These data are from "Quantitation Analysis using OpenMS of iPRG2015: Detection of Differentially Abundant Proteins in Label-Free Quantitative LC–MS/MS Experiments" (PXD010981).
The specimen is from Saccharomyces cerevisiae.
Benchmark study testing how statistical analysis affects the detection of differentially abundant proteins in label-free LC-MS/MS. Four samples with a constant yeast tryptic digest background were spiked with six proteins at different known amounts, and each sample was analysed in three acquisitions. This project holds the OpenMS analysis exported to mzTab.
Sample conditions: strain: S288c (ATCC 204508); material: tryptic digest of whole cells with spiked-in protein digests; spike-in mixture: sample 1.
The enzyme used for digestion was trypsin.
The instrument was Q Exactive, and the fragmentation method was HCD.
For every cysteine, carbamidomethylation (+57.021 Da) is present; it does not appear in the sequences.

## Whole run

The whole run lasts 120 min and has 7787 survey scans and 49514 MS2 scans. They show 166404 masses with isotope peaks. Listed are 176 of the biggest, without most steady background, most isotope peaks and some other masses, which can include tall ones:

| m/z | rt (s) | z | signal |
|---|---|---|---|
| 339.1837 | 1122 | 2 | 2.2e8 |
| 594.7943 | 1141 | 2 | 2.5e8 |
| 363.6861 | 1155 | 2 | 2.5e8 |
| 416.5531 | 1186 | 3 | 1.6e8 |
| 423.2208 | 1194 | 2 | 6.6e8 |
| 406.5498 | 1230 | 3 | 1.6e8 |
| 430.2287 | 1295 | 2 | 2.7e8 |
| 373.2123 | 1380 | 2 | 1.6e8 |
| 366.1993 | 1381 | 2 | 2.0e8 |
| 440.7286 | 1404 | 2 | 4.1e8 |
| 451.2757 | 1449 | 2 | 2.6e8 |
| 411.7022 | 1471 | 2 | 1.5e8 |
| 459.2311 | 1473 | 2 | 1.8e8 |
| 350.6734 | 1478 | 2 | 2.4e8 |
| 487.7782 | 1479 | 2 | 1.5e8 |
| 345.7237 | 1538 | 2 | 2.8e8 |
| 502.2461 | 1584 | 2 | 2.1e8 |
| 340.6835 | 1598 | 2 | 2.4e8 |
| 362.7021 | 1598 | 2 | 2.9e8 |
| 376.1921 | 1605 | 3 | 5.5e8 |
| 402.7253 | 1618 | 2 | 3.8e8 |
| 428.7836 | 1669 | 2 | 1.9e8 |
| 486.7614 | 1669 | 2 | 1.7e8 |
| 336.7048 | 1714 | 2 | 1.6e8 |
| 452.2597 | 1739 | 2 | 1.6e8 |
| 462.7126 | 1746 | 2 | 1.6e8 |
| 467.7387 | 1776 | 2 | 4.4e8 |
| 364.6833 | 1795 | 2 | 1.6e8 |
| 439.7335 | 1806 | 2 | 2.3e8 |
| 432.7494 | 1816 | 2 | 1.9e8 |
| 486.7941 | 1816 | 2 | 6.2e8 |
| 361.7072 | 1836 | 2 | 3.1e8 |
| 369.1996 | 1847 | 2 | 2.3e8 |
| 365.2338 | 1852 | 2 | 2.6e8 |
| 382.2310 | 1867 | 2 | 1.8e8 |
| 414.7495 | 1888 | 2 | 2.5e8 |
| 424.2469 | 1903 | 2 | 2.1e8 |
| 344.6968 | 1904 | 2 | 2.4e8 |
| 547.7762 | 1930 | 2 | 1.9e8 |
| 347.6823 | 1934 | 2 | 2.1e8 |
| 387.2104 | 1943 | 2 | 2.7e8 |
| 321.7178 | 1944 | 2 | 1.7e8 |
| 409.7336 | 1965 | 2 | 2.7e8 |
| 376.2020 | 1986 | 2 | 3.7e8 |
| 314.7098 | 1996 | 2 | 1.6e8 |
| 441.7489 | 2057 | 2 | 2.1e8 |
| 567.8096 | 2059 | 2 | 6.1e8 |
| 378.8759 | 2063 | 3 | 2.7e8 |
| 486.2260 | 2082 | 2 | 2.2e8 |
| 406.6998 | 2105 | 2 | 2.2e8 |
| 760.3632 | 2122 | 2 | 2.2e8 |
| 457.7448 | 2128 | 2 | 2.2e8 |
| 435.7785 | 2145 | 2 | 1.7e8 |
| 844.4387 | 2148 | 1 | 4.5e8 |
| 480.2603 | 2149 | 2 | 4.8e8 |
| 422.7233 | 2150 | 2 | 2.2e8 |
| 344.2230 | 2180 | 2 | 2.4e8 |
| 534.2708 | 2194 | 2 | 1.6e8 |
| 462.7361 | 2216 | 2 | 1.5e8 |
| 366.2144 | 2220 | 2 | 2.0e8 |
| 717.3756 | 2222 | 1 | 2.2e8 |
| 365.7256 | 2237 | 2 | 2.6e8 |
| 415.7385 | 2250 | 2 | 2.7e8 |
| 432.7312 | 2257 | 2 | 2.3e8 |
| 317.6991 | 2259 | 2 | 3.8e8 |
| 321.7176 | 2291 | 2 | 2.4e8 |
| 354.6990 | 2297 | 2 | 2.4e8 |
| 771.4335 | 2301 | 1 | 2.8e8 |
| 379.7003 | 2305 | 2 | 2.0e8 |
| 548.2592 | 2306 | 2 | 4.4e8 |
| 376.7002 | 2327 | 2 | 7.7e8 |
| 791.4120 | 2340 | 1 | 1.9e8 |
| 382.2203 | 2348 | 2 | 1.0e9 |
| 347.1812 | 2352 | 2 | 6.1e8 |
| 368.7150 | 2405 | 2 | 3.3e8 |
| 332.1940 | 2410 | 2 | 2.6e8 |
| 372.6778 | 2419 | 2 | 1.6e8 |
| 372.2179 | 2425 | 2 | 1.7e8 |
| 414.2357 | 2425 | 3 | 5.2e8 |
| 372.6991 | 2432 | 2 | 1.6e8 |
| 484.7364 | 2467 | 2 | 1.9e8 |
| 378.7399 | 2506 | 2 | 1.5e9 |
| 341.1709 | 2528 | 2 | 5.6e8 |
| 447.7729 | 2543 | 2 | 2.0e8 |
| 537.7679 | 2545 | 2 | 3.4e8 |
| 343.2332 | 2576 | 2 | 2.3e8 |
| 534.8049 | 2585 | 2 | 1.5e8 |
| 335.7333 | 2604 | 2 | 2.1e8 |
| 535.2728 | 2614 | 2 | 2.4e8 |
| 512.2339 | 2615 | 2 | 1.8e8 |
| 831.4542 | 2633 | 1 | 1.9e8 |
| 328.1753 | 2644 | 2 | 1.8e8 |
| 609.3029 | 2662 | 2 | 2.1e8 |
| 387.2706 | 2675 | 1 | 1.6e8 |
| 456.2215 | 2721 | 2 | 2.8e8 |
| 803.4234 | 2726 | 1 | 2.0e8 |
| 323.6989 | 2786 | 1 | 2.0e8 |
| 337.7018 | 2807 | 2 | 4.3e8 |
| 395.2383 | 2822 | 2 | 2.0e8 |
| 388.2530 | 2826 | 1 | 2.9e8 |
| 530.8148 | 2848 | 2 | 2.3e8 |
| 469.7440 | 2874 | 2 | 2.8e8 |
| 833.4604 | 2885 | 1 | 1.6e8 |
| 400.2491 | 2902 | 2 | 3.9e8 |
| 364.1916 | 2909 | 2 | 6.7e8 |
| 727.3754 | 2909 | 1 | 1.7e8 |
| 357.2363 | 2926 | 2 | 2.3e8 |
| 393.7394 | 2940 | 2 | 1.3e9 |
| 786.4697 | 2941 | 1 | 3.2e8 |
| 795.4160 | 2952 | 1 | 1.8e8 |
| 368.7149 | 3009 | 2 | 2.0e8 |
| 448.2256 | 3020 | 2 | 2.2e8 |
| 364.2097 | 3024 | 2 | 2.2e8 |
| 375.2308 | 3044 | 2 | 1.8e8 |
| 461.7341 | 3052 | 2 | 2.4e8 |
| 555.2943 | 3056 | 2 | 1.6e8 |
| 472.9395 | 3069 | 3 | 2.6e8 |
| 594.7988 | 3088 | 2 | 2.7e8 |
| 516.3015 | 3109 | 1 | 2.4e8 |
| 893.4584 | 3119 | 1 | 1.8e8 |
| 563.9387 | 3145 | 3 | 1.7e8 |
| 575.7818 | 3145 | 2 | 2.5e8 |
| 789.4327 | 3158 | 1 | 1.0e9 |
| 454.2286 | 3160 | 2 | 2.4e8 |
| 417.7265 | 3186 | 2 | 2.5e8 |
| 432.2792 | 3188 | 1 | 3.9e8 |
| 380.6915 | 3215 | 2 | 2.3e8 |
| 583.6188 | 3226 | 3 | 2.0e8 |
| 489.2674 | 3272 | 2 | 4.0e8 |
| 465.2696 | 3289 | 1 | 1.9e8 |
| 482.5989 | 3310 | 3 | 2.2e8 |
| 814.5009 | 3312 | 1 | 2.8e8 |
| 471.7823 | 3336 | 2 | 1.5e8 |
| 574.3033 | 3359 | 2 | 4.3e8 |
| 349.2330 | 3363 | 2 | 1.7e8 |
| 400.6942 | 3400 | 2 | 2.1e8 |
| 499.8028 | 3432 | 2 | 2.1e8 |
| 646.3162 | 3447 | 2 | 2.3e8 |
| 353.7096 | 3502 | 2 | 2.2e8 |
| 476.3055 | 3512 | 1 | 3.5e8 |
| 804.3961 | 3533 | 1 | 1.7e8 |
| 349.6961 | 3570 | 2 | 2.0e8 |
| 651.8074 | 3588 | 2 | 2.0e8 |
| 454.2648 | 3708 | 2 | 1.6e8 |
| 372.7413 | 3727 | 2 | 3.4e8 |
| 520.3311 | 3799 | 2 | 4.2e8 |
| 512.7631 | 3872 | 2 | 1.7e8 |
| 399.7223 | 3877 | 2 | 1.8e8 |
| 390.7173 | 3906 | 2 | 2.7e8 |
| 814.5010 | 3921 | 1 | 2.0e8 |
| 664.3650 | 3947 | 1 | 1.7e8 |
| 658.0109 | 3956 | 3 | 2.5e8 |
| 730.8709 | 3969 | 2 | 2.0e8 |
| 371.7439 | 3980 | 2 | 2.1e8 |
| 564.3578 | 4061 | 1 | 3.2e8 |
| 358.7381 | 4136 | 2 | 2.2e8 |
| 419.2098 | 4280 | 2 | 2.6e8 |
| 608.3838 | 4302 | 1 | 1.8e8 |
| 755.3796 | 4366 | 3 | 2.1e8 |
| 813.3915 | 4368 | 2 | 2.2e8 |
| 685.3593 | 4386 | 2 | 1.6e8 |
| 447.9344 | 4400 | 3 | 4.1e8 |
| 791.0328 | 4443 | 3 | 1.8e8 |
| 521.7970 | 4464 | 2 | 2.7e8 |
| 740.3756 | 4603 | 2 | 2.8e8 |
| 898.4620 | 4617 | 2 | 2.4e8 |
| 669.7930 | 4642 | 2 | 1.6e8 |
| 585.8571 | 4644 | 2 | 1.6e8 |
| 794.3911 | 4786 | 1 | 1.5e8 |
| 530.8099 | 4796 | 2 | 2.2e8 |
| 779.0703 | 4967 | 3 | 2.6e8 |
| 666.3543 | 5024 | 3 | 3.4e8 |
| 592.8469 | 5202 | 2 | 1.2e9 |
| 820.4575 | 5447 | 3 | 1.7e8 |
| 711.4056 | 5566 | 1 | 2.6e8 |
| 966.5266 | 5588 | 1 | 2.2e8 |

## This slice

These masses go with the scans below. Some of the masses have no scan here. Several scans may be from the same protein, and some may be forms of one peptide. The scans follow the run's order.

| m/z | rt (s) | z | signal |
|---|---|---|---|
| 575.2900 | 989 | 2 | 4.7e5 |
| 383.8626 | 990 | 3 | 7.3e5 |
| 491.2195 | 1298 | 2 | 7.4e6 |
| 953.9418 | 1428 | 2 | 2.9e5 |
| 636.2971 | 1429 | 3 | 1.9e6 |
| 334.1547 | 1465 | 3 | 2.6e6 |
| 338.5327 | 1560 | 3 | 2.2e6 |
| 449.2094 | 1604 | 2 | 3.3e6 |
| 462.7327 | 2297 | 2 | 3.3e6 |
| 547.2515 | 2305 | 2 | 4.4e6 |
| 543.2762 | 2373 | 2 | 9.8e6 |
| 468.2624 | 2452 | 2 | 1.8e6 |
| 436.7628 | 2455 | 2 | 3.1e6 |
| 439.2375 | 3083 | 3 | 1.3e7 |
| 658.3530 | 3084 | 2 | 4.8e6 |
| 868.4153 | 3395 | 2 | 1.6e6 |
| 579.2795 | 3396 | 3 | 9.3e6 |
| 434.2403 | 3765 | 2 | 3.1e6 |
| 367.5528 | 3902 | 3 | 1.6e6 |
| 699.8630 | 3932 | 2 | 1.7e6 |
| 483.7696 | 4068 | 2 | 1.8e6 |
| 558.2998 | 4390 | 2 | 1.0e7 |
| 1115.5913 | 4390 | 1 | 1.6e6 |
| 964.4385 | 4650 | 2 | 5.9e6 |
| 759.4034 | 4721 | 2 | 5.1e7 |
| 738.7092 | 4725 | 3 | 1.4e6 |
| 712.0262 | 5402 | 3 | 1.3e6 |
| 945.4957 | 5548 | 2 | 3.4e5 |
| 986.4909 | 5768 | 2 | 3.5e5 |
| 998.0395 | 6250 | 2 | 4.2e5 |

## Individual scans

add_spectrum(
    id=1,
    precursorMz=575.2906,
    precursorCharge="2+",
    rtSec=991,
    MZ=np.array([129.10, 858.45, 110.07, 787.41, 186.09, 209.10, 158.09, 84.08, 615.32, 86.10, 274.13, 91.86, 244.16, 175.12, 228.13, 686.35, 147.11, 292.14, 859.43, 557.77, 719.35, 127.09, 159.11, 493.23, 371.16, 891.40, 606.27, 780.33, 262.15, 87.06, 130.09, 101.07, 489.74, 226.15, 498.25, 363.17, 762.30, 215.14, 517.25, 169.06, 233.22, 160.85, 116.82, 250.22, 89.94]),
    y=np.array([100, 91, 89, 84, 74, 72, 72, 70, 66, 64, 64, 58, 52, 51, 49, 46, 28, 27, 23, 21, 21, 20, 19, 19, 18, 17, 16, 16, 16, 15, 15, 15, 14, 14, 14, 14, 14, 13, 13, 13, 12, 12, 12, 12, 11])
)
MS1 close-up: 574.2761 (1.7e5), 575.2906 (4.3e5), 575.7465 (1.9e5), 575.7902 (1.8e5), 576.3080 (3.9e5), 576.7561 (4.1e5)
Top candidate: GPHATAPGTNAR (secure, 99%)
Source protein: 3-hydroxy-3-methylglutaryl-coenzyme A reductase 1 (HMG1, P12683)
Peak annotations:
y(9): 858.45
immonium H: 110.07
y(8): 787.41
NA internal: 186.09
HA internal: 209.10
y(1)-NH3: 158.09
y(6): 615.32
b(3)-H2O: 274.13
y(1): 175.12
y(7): 686.35
b(3): 292.14
a(2): 127.09
immonium N: 87.06
y(10)-NH3^2+: 489.74
y(10)^2+: 498.25
b(4): 363.17
b(6)-H2O: 517.25

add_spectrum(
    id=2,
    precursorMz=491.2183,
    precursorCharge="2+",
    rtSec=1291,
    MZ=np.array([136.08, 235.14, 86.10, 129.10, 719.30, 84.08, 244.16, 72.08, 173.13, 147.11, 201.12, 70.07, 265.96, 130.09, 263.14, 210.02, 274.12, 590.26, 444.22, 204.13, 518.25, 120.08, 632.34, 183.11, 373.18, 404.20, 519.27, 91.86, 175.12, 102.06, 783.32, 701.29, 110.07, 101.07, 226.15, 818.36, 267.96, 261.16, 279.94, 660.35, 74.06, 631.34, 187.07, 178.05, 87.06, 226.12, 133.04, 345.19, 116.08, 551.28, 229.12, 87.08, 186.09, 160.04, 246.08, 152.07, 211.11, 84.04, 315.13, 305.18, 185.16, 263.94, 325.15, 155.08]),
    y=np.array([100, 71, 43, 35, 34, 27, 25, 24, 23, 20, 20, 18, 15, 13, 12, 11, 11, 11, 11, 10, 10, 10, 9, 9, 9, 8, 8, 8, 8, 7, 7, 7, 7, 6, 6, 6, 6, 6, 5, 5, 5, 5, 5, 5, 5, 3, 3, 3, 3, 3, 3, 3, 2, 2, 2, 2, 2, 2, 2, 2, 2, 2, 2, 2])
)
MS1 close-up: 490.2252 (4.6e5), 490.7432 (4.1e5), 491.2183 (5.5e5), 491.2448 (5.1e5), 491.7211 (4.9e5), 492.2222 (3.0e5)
Top candidate: YVEGECPK (secure, 99%)
Source protein: Methionine--tRNA ligase, cytoplasmic (MES1, P00958)
Peak annotations:
immonium Y: 136.08
a(2): 235.14
y(1)-H2O: 129.10
y(6): 719.30
immonium K-NH3: 84.08
y(2): 244.16
immonium V: 72.08
y(1): 147.11
VE-CO internal: 201.12
immonium P: 70.07
y(1)-NH3: 130.09
b(2): 263.14
y(5): 590.26
immonium E: 102.06
y(6)-H2O: 701.29
y(2)-H2O: 226.15
y(7): 818.36
EG internal: 187.07
immonium C(cam): 133.04
VE internal: 229.12
VE-H2O internal: 211.11
immonium E-H2O: 84.04

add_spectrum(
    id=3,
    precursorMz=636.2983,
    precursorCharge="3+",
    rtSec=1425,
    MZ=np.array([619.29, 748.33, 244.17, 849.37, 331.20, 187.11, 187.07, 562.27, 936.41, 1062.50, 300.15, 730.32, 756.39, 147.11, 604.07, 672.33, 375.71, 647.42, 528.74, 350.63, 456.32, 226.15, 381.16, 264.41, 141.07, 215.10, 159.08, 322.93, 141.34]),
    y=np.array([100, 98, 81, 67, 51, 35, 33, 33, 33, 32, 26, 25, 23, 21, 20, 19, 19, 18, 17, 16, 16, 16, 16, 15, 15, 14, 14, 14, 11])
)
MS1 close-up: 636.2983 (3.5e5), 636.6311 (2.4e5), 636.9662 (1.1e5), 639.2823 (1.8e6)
Top candidate: GEIKPSSGTNSTECQSPK (secure, 99%)
Source protein: 5'-3' exoribonuclease 1 (XRN1, P22147)
Peak annotations:
y(5): 619.29
y(6): 748.33
y(2): 244.17
y(7): 849.37
y(3): 331.20
b(2): 187.07
y(8): 936.41
b(3): 300.15
y(6)-H2O: 730.32
b(8): 756.39
y(1): 147.11
y(2)-H2O: 226.15
a(2): 159.08

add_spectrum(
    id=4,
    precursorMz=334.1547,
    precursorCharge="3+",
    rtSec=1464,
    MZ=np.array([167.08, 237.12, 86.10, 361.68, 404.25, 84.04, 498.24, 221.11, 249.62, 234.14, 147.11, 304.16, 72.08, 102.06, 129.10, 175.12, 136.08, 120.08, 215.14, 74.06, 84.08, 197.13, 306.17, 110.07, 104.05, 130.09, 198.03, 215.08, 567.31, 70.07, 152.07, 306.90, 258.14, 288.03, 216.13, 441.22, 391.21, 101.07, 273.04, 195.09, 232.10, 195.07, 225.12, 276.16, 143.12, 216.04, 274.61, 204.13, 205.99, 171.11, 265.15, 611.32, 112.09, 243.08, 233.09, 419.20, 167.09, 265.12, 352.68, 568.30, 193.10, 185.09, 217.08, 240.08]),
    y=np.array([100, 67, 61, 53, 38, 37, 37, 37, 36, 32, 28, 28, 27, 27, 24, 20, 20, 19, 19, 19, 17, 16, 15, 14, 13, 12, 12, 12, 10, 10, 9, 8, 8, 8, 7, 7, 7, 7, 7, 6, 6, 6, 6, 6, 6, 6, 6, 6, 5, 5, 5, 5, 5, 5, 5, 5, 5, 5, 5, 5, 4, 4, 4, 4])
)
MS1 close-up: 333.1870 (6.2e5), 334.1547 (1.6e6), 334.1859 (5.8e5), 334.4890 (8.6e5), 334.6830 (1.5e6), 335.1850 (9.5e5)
Top candidate: EMELGHER (secure, 99%)
Source protein: Methionine--tRNA ligase, cytoplasmic (MES1, P00958)
Peak annotations:
immonium L/I: 86.10
y(6)-H2O^2+: 361.68
immonium E-H2O: 84.04
y(4): 498.24
y(3)^2+: 221.11
y(4)^2+: 249.62
y(2): 304.16
a(1): 102.06
y(1): 175.12
y(5)^2+: 306.17
immonium H: 110.07
immonium M: 104.05
y(3): 441.22
y(5): 611.32
immonium R-NH3: 112.09
b(2)-H2O: 243.08
a(2): 233.09

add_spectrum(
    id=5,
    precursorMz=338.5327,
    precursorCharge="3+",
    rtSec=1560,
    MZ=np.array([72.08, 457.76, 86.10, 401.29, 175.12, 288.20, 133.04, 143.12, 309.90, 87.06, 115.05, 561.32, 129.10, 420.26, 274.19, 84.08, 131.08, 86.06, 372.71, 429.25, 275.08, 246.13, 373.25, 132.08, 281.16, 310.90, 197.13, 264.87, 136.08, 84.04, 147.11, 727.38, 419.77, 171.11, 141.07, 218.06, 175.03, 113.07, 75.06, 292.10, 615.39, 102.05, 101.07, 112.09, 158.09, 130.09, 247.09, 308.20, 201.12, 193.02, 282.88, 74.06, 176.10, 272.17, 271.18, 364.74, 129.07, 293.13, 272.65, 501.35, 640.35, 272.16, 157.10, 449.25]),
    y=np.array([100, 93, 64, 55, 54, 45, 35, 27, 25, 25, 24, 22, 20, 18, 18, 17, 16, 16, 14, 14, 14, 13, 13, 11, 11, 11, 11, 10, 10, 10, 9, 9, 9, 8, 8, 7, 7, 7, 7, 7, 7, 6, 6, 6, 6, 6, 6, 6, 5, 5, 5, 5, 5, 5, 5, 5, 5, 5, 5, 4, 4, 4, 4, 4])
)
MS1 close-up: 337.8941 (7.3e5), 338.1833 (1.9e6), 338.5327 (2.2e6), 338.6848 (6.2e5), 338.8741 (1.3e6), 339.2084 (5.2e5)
Top candidate: VGLSTQRPR (probable, 85%) or none of these (outside chance, 15%)
Source protein: mRNA-capping enzyme subunit beta (CET1, O13297)
Peak annotations:
immonium V: 72.08
y(8)^2+: 457.76
immonium L/I: 86.10
y(1): 175.12
a(2): 129.10
y(6)^2+: 372.71
y(7)^2+: 429.25
immonium Q-NH3: 84.04
y(6)-NH3: 727.38
immonium Q: 101.07
immonium R-NH3: 112.09
y(1)-NH3: 158.09
immonium T: 74.06
y(2): 272.17
y(5)-NH3: 640.35
b(2): 157.10
y(8)-NH3^2+: 449.25

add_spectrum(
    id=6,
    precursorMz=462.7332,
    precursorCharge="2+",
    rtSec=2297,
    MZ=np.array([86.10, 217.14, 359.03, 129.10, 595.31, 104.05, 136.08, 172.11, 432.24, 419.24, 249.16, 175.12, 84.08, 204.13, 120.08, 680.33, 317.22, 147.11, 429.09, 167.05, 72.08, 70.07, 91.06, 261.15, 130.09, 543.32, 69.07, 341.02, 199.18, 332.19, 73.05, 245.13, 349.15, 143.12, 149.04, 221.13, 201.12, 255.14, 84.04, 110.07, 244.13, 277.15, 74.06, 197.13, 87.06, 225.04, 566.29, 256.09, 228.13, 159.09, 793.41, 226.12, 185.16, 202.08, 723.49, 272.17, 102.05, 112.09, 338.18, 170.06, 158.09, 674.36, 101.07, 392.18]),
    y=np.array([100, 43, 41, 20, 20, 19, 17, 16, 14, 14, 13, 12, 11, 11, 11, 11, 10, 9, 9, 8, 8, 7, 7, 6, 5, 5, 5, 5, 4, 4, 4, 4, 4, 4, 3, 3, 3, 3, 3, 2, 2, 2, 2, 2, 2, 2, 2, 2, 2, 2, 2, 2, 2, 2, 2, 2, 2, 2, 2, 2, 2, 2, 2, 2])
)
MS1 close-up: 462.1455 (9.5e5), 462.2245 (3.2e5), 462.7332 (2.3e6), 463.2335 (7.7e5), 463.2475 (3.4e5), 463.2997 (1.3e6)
Top candidate: MINSFANK (secure, 99%)
Source protein: Lysophospholipase 2 (PLB2, Q03674)
Peak annotations:
immonium L/I: 86.10
a(2): 217.14
y(1)-H2O: 129.10
immonium M: 104.05
immonium K-NH3: 84.08
immonium F: 120.08
y(6): 680.33
y(1): 147.11
y(2): 261.15
y(1)-NH3: 130.09
y(3): 332.19
b(2): 245.13
NSF internal: 349.15
y(2)-NH3: 244.13
immonium N: 87.06
y(5): 566.29
IN internal: 228.13
y(7): 793.41
NS internal: 202.08

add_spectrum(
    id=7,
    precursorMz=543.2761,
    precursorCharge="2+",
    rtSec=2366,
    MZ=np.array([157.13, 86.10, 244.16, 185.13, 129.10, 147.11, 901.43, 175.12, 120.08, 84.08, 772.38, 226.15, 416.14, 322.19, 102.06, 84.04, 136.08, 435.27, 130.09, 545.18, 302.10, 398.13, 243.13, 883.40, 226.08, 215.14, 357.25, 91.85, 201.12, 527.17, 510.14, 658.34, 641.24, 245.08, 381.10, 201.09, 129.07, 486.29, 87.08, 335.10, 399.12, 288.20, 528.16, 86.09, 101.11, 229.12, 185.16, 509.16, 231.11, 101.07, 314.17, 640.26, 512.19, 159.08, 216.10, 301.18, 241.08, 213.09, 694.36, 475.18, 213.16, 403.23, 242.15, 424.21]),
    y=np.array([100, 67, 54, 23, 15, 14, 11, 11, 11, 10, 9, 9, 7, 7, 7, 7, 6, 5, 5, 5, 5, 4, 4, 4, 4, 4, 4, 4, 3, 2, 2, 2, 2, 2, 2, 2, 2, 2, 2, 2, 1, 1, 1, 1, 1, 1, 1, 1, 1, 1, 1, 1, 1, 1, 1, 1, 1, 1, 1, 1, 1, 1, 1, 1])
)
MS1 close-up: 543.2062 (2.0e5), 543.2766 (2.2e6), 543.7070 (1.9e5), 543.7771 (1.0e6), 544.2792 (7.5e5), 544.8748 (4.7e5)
Top candidate: AIENGDEIPK (secure, 99%)
Source protein: 5'-3' exoribonuclease 1 (XRN1, P22147)
Peak annotations:
a(2): 157.13
immonium L/I: 86.10
y(2): 244.16
b(2): 185.13
y(1)-H2O: 129.10
y(1): 147.11
y(8): 901.43
immonium K-NH3: 84.08
y(7): 772.38
y(2)-H2O: 226.15
ENGD internal: 416.14
immonium E: 102.06
immonium E-H2O: 84.04
y(1)-NH3: 130.09
GDE internal: 302.10
IE internal: 243.13
y(8)-H2O: 883.40
IE-CO internal: 215.14
y(3): 357.25
y(6): 658.34
DE internal: 245.08
y(4): 486.29
immonium K: 101.11
b(3): 314.17

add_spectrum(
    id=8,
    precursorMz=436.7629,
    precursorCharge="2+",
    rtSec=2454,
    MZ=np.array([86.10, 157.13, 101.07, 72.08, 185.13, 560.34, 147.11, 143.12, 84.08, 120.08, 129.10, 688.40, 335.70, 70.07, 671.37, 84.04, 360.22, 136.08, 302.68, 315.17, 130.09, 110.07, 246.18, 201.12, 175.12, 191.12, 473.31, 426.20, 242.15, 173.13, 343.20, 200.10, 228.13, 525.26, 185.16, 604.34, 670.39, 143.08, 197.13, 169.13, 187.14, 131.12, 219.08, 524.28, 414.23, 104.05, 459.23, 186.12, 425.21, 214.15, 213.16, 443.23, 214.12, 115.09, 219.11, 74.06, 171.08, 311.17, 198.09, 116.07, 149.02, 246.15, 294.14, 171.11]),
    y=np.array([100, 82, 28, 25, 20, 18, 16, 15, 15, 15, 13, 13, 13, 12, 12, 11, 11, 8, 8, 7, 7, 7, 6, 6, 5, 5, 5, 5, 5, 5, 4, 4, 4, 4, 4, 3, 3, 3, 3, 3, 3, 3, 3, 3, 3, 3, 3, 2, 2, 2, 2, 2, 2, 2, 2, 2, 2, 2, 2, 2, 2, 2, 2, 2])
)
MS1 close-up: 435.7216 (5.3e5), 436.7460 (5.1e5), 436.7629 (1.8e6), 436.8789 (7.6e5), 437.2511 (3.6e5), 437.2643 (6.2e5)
Top candidate: ALQSINVK (secure, 99%)
Source protein: mRNA-capping enzyme subunit beta (CET1, O13297)
Peak annotations:
immonium L/I: 86.10
a(2): 157.13
immonium Q: 101.07
immonium V: 72.08
b(2): 185.13
y(5): 560.34
y(1): 147.11
immonium K-NH3: 84.08
y(1)-H2O: 129.10
y(6): 688.40
y(6)-H2O^2+: 335.70
y(6)-NH3: 671.37
immonium Q-NH3: 84.04
y(3): 360.22
SIN internal: 315.17
y(1)-NH3: 130.09
y(2): 246.18
SI internal: 201.12
y(4): 473.31
LQ internal: 242.15
SI-CO internal: 173.13
y(3)-NH3: 343.20
IN internal: 228.13
y(6)-H2O: 670.39
SINV internal: 414.23
NV-CO internal: 186.12
LQ-CO internal: 214.15
QSIN internal: 443.23
NV internal: 214.12

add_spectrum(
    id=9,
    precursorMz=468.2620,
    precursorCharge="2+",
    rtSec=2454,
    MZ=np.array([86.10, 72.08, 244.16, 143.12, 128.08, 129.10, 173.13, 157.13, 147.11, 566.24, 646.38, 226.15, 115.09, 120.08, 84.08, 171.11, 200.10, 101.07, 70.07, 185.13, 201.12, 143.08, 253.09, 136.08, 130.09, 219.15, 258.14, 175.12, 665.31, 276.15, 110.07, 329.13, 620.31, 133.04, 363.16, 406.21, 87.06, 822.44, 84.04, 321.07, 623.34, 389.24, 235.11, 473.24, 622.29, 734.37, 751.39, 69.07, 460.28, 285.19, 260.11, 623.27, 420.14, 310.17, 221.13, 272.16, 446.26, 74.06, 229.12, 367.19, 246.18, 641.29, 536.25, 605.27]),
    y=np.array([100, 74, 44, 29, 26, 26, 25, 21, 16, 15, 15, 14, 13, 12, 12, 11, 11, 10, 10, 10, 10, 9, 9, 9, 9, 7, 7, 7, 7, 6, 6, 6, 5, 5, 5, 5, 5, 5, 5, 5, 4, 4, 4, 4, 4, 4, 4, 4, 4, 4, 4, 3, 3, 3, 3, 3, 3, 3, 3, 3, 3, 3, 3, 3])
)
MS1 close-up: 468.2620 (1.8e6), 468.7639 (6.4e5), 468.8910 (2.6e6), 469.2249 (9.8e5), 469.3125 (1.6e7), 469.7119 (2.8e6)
Top candidate: IAQYALEK (secure, 99%)
Source protein: 3-hydroxy-3-methylglutaryl-coenzyme A reductase 1 (HMG1, P12683)
Peak annotations:
immonium L/I: 86.10
y(1)-H2O: 129.10
a(2): 157.13
y(1): 147.11
immonium K-NH3: 84.08
immonium Q: 101.07
b(2): 185.13
immonium Y: 136.08
y(1)-NH3: 130.09
y(2)-H2O: 258.14
y(2): 276.15
AQY internal: 363.16
y(7): 822.44
immonium E-H2O: 84.04
y(5): 623.34
y(3): 389.24
y(6)-NH3: 734.37
y(6): 751.39
y(4): 460.28
a(3): 285.19
y(6)-H2O^2+: 367.19

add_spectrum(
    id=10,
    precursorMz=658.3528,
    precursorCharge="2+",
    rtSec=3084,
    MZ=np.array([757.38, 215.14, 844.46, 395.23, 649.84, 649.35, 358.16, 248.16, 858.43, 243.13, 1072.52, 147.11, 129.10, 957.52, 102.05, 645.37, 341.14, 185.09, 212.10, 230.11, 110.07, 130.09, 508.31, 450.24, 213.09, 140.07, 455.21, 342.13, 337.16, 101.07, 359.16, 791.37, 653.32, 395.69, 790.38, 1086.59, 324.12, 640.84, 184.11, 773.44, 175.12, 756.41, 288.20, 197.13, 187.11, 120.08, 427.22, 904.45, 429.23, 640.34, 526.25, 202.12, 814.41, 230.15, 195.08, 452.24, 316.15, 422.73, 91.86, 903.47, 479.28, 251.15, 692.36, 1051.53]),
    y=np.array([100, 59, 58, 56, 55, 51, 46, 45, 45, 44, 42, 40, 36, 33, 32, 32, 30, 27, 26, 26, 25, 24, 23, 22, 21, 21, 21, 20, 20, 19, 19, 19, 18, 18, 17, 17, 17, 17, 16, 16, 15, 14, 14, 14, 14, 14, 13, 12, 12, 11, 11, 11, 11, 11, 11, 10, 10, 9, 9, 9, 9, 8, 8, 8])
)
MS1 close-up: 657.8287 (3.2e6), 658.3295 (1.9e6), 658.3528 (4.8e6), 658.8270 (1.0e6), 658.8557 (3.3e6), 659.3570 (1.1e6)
Top candidate: QTEIAQHIFTK (secure, 99%)
Source protein: Methionine--tRNA ligase, cytoplasmic (MES1, P00958)
Peak annotations:
EI-CO internal: 215.14
y(7): 844.46
y(3): 395.23
p-NH3^2+: 649.84
p-H2O^2+: 649.35
y(2): 248.16
EI internal: 243.13
y(1): 147.11
y(1)-H2O: 129.10
immonium E: 102.05
y(5): 645.37
b(3)-H2O: 341.14
b(2)-H2O: 212.10
b(2): 230.11
immonium H: 110.07
y(1)-NH3: 130.09
y(4): 508.31
IAQH internal: 450.24
b(2)-NH3: 213.09
b(4)-NH3: 455.21
b(3)-NH3: 342.13
AQH internal: 337.16
a(1): 101.07
b(3): 359.16
b(7)-NH3: 791.37
b(6)-H2O: 653.32
b(7)-H2O^2+: 395.69
b(7)-H2O: 790.38
y(9): 1086.59
y(6)-NH3: 756.41
immonium F: 120.08
b(8)-NH3: 904.45
b(5)-NH3: 526.25
a(2): 202.12
y(2)-H2O: 230.15
b(8)-H2O^2+: 452.24
y(7)^2+: 422.73
b(8)-H2O: 903.47
y(8)^2+: 479.28
HI internal: 251.15

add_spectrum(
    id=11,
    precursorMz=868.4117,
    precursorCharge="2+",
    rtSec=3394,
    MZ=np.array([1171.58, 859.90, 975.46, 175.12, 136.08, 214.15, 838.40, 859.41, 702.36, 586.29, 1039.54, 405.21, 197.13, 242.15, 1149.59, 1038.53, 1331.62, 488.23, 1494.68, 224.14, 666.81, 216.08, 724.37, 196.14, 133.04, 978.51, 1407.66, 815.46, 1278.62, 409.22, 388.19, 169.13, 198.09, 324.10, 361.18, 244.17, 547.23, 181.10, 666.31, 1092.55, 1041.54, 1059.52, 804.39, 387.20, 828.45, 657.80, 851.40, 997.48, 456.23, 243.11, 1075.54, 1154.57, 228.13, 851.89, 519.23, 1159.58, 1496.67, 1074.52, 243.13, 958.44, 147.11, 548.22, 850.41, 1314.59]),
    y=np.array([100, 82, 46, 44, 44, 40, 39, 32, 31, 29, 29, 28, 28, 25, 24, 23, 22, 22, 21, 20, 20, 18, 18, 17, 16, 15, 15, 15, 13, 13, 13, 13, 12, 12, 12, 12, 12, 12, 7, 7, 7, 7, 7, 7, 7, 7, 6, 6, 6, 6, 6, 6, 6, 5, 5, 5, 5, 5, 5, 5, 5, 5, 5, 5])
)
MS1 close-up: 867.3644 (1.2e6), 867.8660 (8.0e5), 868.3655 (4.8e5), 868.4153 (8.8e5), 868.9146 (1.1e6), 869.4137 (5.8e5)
Top candidate: QLYCPVHNSYLADR (secure, 99%)
Source protein: Methionine--tRNA ligase, cytoplasmic (MES1, P00958)
Peak annotations:
y(10): 1171.58
p-NH3^2+: 859.90
y(8): 975.46
y(1): 175.12
immonium Y: 136.08
a(2): 214.15
y(7): 838.40
p-H2O^2+: 859.41
y(10)^2+: 586.29
b(3): 405.21
PV internal: 197.13
b(2): 242.15
y(11): 1331.62
y(8)^2+: 488.23
y(12): 1494.68
b(2)-H2O: 224.14
y(6): 724.37
immonium C(cam): 133.04
b(3)-NH3: 388.19
PV-CO internal: 169.13
YC internal: 324.10
y(3): 361.18
b(4)-H2O: 547.23
y(11)^2+: 666.31
y(13)^2+: 804.39
b(3)-H2O: 387.20
y(11)-NH3^2+: 657.80
y(10)-NH3: 1154.57
y(9): 1074.52
y(8)-NH3: 958.44
b(4)-NH3: 548.22
y(11)-NH3: 1314.59

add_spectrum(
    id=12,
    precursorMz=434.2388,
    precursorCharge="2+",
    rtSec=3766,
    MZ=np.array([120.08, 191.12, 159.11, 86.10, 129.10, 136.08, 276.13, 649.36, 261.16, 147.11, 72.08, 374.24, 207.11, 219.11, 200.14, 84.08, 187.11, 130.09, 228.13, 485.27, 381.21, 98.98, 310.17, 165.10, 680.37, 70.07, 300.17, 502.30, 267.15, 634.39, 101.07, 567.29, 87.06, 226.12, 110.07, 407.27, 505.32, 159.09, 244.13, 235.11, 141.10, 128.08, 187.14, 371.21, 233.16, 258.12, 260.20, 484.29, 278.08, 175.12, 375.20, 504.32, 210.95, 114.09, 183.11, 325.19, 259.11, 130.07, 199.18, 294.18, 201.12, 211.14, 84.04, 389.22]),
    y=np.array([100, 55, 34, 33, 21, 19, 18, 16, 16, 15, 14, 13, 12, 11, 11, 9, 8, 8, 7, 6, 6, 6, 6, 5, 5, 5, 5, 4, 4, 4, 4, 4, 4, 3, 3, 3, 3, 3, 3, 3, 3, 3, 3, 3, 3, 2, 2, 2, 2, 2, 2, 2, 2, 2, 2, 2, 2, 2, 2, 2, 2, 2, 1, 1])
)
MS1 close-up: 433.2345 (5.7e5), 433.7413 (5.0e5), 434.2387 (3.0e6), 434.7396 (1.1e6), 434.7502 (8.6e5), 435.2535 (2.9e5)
Top candidate: AFFQLNK (secure, 99%)
Source protein: Hsp70/Hsp90 co-chaperone CNS1 (CNS1, P33313)
Peak annotations:
immonium F: 120.08
a(2): 191.12
immonium L/I: 86.10
y(1)-H2O: 129.10
FQ internal: 276.13
y(5): 649.36
y(2): 261.16
y(1): 147.11
y(3): 374.24
b(2): 219.11
LN-CO internal: 200.14
immonium K-NH3: 84.08
y(1)-NH3: 130.09
LN internal: 228.13
y(4)-NH3: 485.27
y(4): 502.30
immonium Q: 101.07
immonium N: 87.06
y(2)-NH3: 244.13
y(4)-H2O: 484.29
y(5)^2+: 325.19
immonium Q-NH3: 84.04
FQL internal: 389.22

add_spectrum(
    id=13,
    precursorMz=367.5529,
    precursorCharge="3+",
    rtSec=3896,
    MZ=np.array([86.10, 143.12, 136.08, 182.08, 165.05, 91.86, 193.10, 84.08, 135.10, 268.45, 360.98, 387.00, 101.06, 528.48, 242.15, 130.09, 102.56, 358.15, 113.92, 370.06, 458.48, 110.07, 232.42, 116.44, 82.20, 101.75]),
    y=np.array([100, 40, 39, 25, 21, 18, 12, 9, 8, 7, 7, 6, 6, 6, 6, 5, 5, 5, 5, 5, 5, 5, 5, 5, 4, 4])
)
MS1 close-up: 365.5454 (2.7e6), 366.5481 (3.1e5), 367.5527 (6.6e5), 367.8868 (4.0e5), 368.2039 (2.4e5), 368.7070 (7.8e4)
Top candidate: no reliable match

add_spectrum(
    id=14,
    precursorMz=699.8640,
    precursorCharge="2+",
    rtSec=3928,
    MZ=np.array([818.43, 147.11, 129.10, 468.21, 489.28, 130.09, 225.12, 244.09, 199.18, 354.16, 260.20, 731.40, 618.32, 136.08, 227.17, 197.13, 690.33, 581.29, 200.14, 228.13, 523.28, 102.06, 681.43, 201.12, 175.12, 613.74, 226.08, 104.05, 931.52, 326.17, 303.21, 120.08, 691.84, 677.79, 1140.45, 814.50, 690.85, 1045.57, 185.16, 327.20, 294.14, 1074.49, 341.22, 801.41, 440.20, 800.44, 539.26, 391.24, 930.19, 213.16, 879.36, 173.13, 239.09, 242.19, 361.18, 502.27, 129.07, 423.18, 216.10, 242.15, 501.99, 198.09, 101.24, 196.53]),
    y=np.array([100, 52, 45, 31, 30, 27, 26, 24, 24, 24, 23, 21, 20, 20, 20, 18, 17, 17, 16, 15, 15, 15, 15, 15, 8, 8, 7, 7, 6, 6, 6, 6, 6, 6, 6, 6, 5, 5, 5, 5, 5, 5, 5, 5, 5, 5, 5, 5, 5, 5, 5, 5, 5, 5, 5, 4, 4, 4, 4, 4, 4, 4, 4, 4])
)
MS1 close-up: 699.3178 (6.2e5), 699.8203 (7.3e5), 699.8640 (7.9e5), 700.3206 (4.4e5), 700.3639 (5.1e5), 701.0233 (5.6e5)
Top candidate: (pyro)-QLENISLEGERK (secure, 99%)
Source protein: 5'-3' exoribonuclease 1 (XRN1, P22147)
Peak annotations:
y(7): 818.43
y(1): 147.11
y(1)-H2O: 129.10
b(4): 468.21
y(4): 489.28
y(1)-NH3: 130.09
b(2): 225.12
EN internal: 244.09
b(3): 354.16
y(6): 731.40
y(5): 618.32
a(2): 197.13
b(5): 581.29
NI-CO internal: 200.14
NI internal: 228.13
y(9)^2+: 523.28
immonium E: 102.06
IS internal: 201.12
EN-H2O internal: 226.08
y(8): 931.52
a(3): 326.17
y(2): 303.21
p-H2O^2+: 690.85
y(9): 1045.57
y(7)-NH3: 801.41
IS-CO internal: 173.13
EN-CO internal: 216.10

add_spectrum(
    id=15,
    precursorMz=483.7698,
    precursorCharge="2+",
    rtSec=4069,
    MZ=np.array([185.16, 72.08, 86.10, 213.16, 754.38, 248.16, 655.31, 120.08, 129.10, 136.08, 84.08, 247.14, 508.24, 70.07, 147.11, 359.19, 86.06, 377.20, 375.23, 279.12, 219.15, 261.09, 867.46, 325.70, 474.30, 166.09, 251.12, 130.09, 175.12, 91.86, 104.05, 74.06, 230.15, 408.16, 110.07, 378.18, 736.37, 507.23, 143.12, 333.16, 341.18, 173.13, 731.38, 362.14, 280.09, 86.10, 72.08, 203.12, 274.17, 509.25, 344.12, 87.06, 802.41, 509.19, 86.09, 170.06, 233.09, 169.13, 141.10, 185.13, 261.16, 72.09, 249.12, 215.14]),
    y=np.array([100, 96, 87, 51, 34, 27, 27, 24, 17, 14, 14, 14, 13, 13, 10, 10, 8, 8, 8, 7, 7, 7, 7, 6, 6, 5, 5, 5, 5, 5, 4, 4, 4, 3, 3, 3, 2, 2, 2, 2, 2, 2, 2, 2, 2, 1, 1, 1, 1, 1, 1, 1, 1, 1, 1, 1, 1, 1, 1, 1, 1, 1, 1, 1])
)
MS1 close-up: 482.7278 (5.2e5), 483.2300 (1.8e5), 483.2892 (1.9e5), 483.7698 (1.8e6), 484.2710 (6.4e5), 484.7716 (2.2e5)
Top candidate: VLVFMETK (secure, 99%)
Source protein: Hsp70/Hsp90 co-chaperone CNS1 (CNS1, P33313)
Peak annotations:
a(2): 185.16
immonium V: 72.08
immonium L/I: 86.10
b(2): 213.16
y(6): 754.38
y(2): 248.16
y(5): 655.31
immonium F: 120.08
y(1)-H2O: 129.10
immonium K-NH3: 84.08
VF internal: 247.14
y(4): 508.24
y(1): 147.11
y(3)-H2O: 359.19
y(3): 377.20
FM internal: 279.12
VF-CO internal: 219.15
ME internal: 261.09
y(7): 867.46
FM-CO internal: 251.12
y(1)-NH3: 130.09
immonium M: 104.05
immonium T: 74.06
y(2)-H2O: 230.15
FME internal: 408.16
VFM internal: 378.18
y(6)-H2O: 736.37
VFME internal: 507.23
MET internal: 362.14
b(7)-H2O: 802.41
ME-CO internal: 233.09

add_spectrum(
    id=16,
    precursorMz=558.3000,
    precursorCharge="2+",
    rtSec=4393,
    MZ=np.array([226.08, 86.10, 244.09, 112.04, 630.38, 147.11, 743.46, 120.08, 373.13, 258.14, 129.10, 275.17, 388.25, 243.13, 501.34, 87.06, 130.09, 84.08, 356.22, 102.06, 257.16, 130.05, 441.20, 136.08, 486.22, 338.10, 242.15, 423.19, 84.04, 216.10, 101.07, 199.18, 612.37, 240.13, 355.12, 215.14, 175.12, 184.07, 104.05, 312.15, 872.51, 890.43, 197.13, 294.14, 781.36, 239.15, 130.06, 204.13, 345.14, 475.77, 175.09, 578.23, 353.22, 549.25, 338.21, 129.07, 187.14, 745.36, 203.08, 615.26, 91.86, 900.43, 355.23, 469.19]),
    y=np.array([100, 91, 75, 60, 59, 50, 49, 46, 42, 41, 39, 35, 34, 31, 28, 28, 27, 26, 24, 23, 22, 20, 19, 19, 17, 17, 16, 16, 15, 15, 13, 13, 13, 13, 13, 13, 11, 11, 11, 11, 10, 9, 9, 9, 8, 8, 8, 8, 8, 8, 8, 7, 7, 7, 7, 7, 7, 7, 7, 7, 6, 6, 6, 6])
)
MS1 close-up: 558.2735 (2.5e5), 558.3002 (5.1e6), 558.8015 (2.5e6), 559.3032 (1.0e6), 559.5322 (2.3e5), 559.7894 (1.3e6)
Top candidate: (ac)-SNEIELLQK (secure, 99%)
Source protein: Uncharacterized protein MRP8 (MRP8, P35719)
Peak annotations:
b(2)-H2O: 226.08
immonium L/I: 86.10
b(2): 244.09
y(5): 630.38
y(1): 147.11
y(6): 743.46
b(3): 373.13
y(2)-NH3: 258.14
y(1)-H2O: 129.10
y(2): 275.17
y(3): 388.25
EI internal: 243.13
y(4): 501.34
immonium N: 87.06
y(1)-NH3: 130.09
immonium K-NH3: 84.08
IEL internal: 356.22
a(1): 102.06
y(2)-H2O: 257.16
b(1): 130.05
b(4): 486.22
LQ internal: 242.15
immonium E-H2O: 84.04
a(2): 216.10
immonium Q: 101.07
y(5)-H2O: 612.37
b(3)-H2O: 355.12
EI-CO internal: 215.14
y(7): 872.51
a(3): 345.14
IEL-H2O internal: 338.21
b(5): 615.26
LLQ internal: 355.23
b(4)-NH3: 469.19

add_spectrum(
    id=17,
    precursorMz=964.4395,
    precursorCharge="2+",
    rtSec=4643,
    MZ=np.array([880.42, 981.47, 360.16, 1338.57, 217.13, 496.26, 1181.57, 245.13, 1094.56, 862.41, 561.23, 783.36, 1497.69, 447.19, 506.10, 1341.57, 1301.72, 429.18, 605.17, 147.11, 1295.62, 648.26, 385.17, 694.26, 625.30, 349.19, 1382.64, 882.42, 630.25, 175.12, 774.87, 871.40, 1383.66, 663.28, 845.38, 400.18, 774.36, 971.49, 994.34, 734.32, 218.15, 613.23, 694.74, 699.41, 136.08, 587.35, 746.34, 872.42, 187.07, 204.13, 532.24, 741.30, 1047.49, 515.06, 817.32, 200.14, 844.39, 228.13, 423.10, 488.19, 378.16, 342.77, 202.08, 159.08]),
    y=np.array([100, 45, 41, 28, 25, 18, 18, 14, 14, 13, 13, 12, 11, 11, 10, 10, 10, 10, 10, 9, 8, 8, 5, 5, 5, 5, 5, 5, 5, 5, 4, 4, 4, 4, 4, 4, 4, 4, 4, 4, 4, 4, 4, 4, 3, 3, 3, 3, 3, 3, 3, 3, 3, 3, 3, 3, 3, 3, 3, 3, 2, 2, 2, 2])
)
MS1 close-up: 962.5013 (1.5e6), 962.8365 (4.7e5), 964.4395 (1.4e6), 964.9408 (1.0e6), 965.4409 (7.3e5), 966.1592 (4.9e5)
Top candidate: GEPFDSNSITPGTEFMAK (secure, 99%)
Source protein: 5'-3' exoribonuclease 1 (XRN1, P22147)
Peak annotations:
y(8): 880.42
y(9): 981.47
PFD internal: 360.16
PF-CO internal: 217.13
y(4): 496.26
y(11): 1181.57
PF internal: 245.13
y(10): 1094.56
y(8)-H2O: 862.41
PFDSN internal: 561.23
y(7): 783.36
y(14): 1497.69
y(1): 147.11
y(12): 1295.62
PFDSNS internal: 648.26
PGTE internal: 385.17
y(5): 625.30
y(3): 349.19
y(13): 1382.64
y(16)^2+: 871.40
PGTEFM internal: 663.28
y(2): 218.15
b(2): 187.07
PGTEF internal: 532.24
y(2)-H2O: 200.14
SN internal: 202.08
a(2): 159.08

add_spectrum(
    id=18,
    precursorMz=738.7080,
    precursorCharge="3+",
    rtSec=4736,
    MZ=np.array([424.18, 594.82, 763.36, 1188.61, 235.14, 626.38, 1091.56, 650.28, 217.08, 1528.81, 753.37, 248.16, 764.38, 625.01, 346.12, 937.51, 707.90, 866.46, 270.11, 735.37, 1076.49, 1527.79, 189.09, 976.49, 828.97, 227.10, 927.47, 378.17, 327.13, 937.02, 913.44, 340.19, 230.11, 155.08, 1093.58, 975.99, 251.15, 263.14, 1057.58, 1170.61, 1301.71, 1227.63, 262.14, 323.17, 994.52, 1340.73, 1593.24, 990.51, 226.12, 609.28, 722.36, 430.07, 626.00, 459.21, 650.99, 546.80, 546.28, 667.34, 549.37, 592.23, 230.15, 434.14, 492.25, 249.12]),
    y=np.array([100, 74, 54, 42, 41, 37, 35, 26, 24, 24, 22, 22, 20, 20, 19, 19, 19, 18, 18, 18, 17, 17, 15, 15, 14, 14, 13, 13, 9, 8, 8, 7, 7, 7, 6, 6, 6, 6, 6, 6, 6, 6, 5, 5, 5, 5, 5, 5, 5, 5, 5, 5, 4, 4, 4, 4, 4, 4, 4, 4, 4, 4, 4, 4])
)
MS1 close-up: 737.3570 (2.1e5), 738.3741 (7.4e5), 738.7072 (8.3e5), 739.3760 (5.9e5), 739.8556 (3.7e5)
Top candidate: YVPGPGDPELPPQLSEFKDK isolated at M+1 (secure, 99%)
Source protein: Hsp70/Hsp90 co-chaperone CNS1 (CNS1, P33313)
Peak annotations:
PGPGD internal: 424.18
y(10)^2+: 594.82
y(10): 1188.61
a(2): 235.14
y(9): 1091.56
y(13) isotope: 1528.81
y(6): 753.37
y(7): 866.46
PGD internal: 270.11
y(6)-H2O: 735.37
y(13): 1527.79
b(18)^2+: 976.49
y(17)^2+: 927.47
GPGD internal: 327.13
PEL internal: 340.19
y(18)^2+: 975.99
b(2): 263.14
y(10)-H2O: 1170.61
y(11): 1301.71
y(2): 262.14
PPQ internal: 323.17
y(8): 994.52
PGDPEL internal: 609.28
y(18)^3+: 650.99
y(9)^2+: 546.28

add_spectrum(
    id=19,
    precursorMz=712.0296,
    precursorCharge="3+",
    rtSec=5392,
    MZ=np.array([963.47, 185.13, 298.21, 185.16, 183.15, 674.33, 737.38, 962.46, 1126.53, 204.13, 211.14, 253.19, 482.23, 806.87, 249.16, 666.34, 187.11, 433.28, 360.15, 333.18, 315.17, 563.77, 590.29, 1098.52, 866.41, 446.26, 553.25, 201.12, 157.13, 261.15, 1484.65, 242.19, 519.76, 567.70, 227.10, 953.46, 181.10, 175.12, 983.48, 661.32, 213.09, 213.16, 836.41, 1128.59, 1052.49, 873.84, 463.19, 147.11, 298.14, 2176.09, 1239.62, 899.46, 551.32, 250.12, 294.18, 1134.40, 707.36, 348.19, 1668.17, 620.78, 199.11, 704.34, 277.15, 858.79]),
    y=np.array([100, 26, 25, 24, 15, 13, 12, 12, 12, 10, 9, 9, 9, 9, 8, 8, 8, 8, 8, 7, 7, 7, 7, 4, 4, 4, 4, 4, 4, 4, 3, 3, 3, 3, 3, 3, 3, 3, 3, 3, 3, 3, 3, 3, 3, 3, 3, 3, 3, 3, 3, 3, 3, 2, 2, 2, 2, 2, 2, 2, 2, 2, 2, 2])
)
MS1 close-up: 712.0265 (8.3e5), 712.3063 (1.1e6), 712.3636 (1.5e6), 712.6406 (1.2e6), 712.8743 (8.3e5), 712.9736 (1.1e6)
Top candidate: LPPTLKEQEDFENFLEGK (secure, 99%)
Source protein: Uncharacterized protein MRP8 (MRP8, P35719)
Peak annotations:
a(2): 183.15
y(17)^3+: 674.33
y(16)^2+: 962.46
y(2): 204.13
b(2): 211.14
y(13)^2+: 806.87
y(2)-NH3: 187.11
y(3): 333.18
y(3)-H2O: 315.17
y(9): 1098.52
y(4): 446.26
y(12): 1484.65
y(16)-H2O^2+: 953.46
y(8): 983.48
y(7): 836.41
y(1): 147.11
y(6): 707.36

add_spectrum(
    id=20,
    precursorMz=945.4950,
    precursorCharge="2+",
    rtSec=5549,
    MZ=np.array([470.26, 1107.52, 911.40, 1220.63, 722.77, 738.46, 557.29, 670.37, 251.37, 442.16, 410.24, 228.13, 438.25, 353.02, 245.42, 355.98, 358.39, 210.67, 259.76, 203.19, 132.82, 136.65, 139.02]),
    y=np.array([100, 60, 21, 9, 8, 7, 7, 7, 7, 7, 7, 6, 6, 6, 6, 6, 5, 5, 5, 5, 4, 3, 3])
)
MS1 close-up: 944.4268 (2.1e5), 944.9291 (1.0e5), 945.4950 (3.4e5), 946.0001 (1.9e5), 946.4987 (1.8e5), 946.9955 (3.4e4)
Top candidate: ISLNLELPVPDNDPPEK (probable, 90%)
Source protein: mRNA-capping enzyme subunit beta (CET1, O13297)
Peak annotations:
y(4): 470.26
y(10): 1107.52
y(8): 911.40
y(11): 1220.63
b(6): 670.37
PDND internal: 442.16
b(4)-H2O: 410.24
LN internal: 228.13

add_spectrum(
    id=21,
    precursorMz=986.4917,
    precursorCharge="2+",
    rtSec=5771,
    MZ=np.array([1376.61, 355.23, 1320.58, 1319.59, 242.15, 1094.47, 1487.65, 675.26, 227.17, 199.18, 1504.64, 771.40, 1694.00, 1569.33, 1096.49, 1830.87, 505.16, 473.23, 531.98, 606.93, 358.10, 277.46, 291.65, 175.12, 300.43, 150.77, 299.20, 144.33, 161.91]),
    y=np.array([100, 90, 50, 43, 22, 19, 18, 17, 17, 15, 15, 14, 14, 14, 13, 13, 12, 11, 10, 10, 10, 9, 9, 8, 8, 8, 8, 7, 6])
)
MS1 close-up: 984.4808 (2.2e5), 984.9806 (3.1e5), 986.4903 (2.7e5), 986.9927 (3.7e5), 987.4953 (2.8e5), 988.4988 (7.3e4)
Top candidate: IIQLQGPQWMNEMVER (probable, 90%)
Source protein: Mediator of RNA polymerase II transcription subunit 31 (SOH1, P38633)
Peak annotations:
y(11): 1376.61
b(3): 355.23
y(10): 1319.59
IQ internal: 242.15
y(8): 1094.47
y(12)-NH3: 1487.65
b(2): 227.17
a(2): 199.18
y(1): 175.12

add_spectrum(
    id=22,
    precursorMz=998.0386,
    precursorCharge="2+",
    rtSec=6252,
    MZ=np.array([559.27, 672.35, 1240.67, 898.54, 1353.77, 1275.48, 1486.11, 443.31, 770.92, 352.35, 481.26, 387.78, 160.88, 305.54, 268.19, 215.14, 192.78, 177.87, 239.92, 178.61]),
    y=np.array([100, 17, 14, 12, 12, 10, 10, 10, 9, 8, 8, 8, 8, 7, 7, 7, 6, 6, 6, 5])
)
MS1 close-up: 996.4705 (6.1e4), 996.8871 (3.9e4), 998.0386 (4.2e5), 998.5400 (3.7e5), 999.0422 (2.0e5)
Top candidate: ANANTGILLNDLLLPEEGK (uncertain, 60%) or none of these (uncertain, 40%)
Source protein: Homocysteine/cysteine synthase (HSU1, Q12198), if the peptide is right
Peak annotations:
y(5): 559.27
y(6): 672.35
y(11): 1240.67
y(12): 1353.77

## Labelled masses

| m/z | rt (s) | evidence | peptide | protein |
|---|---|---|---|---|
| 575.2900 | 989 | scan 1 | GPHATAPGTNAR | HMG1 |
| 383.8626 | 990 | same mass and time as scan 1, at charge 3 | GPHATAPGTNAR | HMG1 |
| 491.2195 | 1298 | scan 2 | YVEGECPK | MES1 |
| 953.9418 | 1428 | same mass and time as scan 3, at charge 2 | GEIKPSSGTNSTECQSPK | XRN1 |
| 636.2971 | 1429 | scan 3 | GEIKPSSGTNSTECQSPK | XRN1 |
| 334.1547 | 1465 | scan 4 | EMELGHER | MES1 |
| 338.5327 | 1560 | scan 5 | VGLSTQRPR | CET1 |
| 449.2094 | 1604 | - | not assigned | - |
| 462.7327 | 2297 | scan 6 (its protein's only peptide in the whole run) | MINSFANK | PLB2 (rests on one peptide) |
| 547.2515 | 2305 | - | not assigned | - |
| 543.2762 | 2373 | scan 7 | AIENGDEIPK | XRN1 |
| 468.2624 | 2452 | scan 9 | IAQYALEK | HMG1 |
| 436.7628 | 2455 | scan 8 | ALQSINVK | CET1 |
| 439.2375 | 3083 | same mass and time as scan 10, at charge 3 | QTEIAQHIFTK | MES1 |
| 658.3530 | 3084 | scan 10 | QTEIAQHIFTK | MES1 |
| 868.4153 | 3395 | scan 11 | QLYCPVHNSYLADR | MES1 |
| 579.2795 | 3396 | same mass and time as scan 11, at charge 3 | QLYCPVHNSYLADR | MES1 |
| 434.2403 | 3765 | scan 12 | AFFQLNK | CNS1 |
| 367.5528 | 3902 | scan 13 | not assigned | - |
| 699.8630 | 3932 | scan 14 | (pyro)-QLENISLEGERK | XRN1 |
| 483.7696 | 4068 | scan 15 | VLVFMETK | CNS1 |
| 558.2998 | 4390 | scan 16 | (ac)-SNEIELLQK | MRP8 |
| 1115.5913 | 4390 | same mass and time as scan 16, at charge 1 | (ac)-SNEIELLQK | MRP8 |
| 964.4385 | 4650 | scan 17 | GEPFDSNSITPGTEFMAK | XRN1 |
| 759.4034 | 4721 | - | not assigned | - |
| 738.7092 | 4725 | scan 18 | YVPGPGDPELPPQLSEFKDK isolated at M+1 | CNS1 |
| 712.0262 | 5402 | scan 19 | LPPTLKEQEDFENFLEGK | MRP8 |
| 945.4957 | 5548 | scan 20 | ISLNLELPVPDNDPPEK | CET1 |
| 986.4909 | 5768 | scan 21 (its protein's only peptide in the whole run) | IIQLQGPQWMNEMVER | SOH1 (rests on one peptide) |
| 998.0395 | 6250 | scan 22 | ANANTGILLNDLLLPEEGK (uncertain) | HSU1, if the peptide is right |

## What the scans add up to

- Scans 1 and 9: 2 peptides of 3-hydroxy-3-methylglutaryl-coenzyme A reductase 1 (HMG1, P12683). These scans cover residues 271-278 and 979-990 of its 1054 residues.
- Scans 2, 4, 10 and 11: 4 peptides of Methionine--tRNA ligase, cytoplasmic (MES1, P00958). These scans cover residues 294-304, 318-339 and 629-636 of its 751 residues.
- Scans 3, 7, 14 and 17: 4 peptides of 5'-3' exoribonuclease 1 (XRN1, P22147). These scans cover residues 115-142, 363-374 and 1495-1512 of its 1528 residues.
- Scans 5, 8 and 20: 3 peptides of mRNA-capping enzyme subunit beta (CET1, O13297). These scans cover residues 257-264, 382-390 and 428-444 of its 549 residues.
- Scans 12, 15 and 18: 3 peptides of Hsp70/Hsp90 co-chaperone CNS1 (CNS1, P33313). These scans cover residues 16-35, 164-170 and 319-326 of its 385 residues.
- Scans 16 and 19: 2 peptides of Uncharacterized protein MRP8 (MRP8, P35719). These scans cover residues 2-10 and 154-171 of its 219 residues.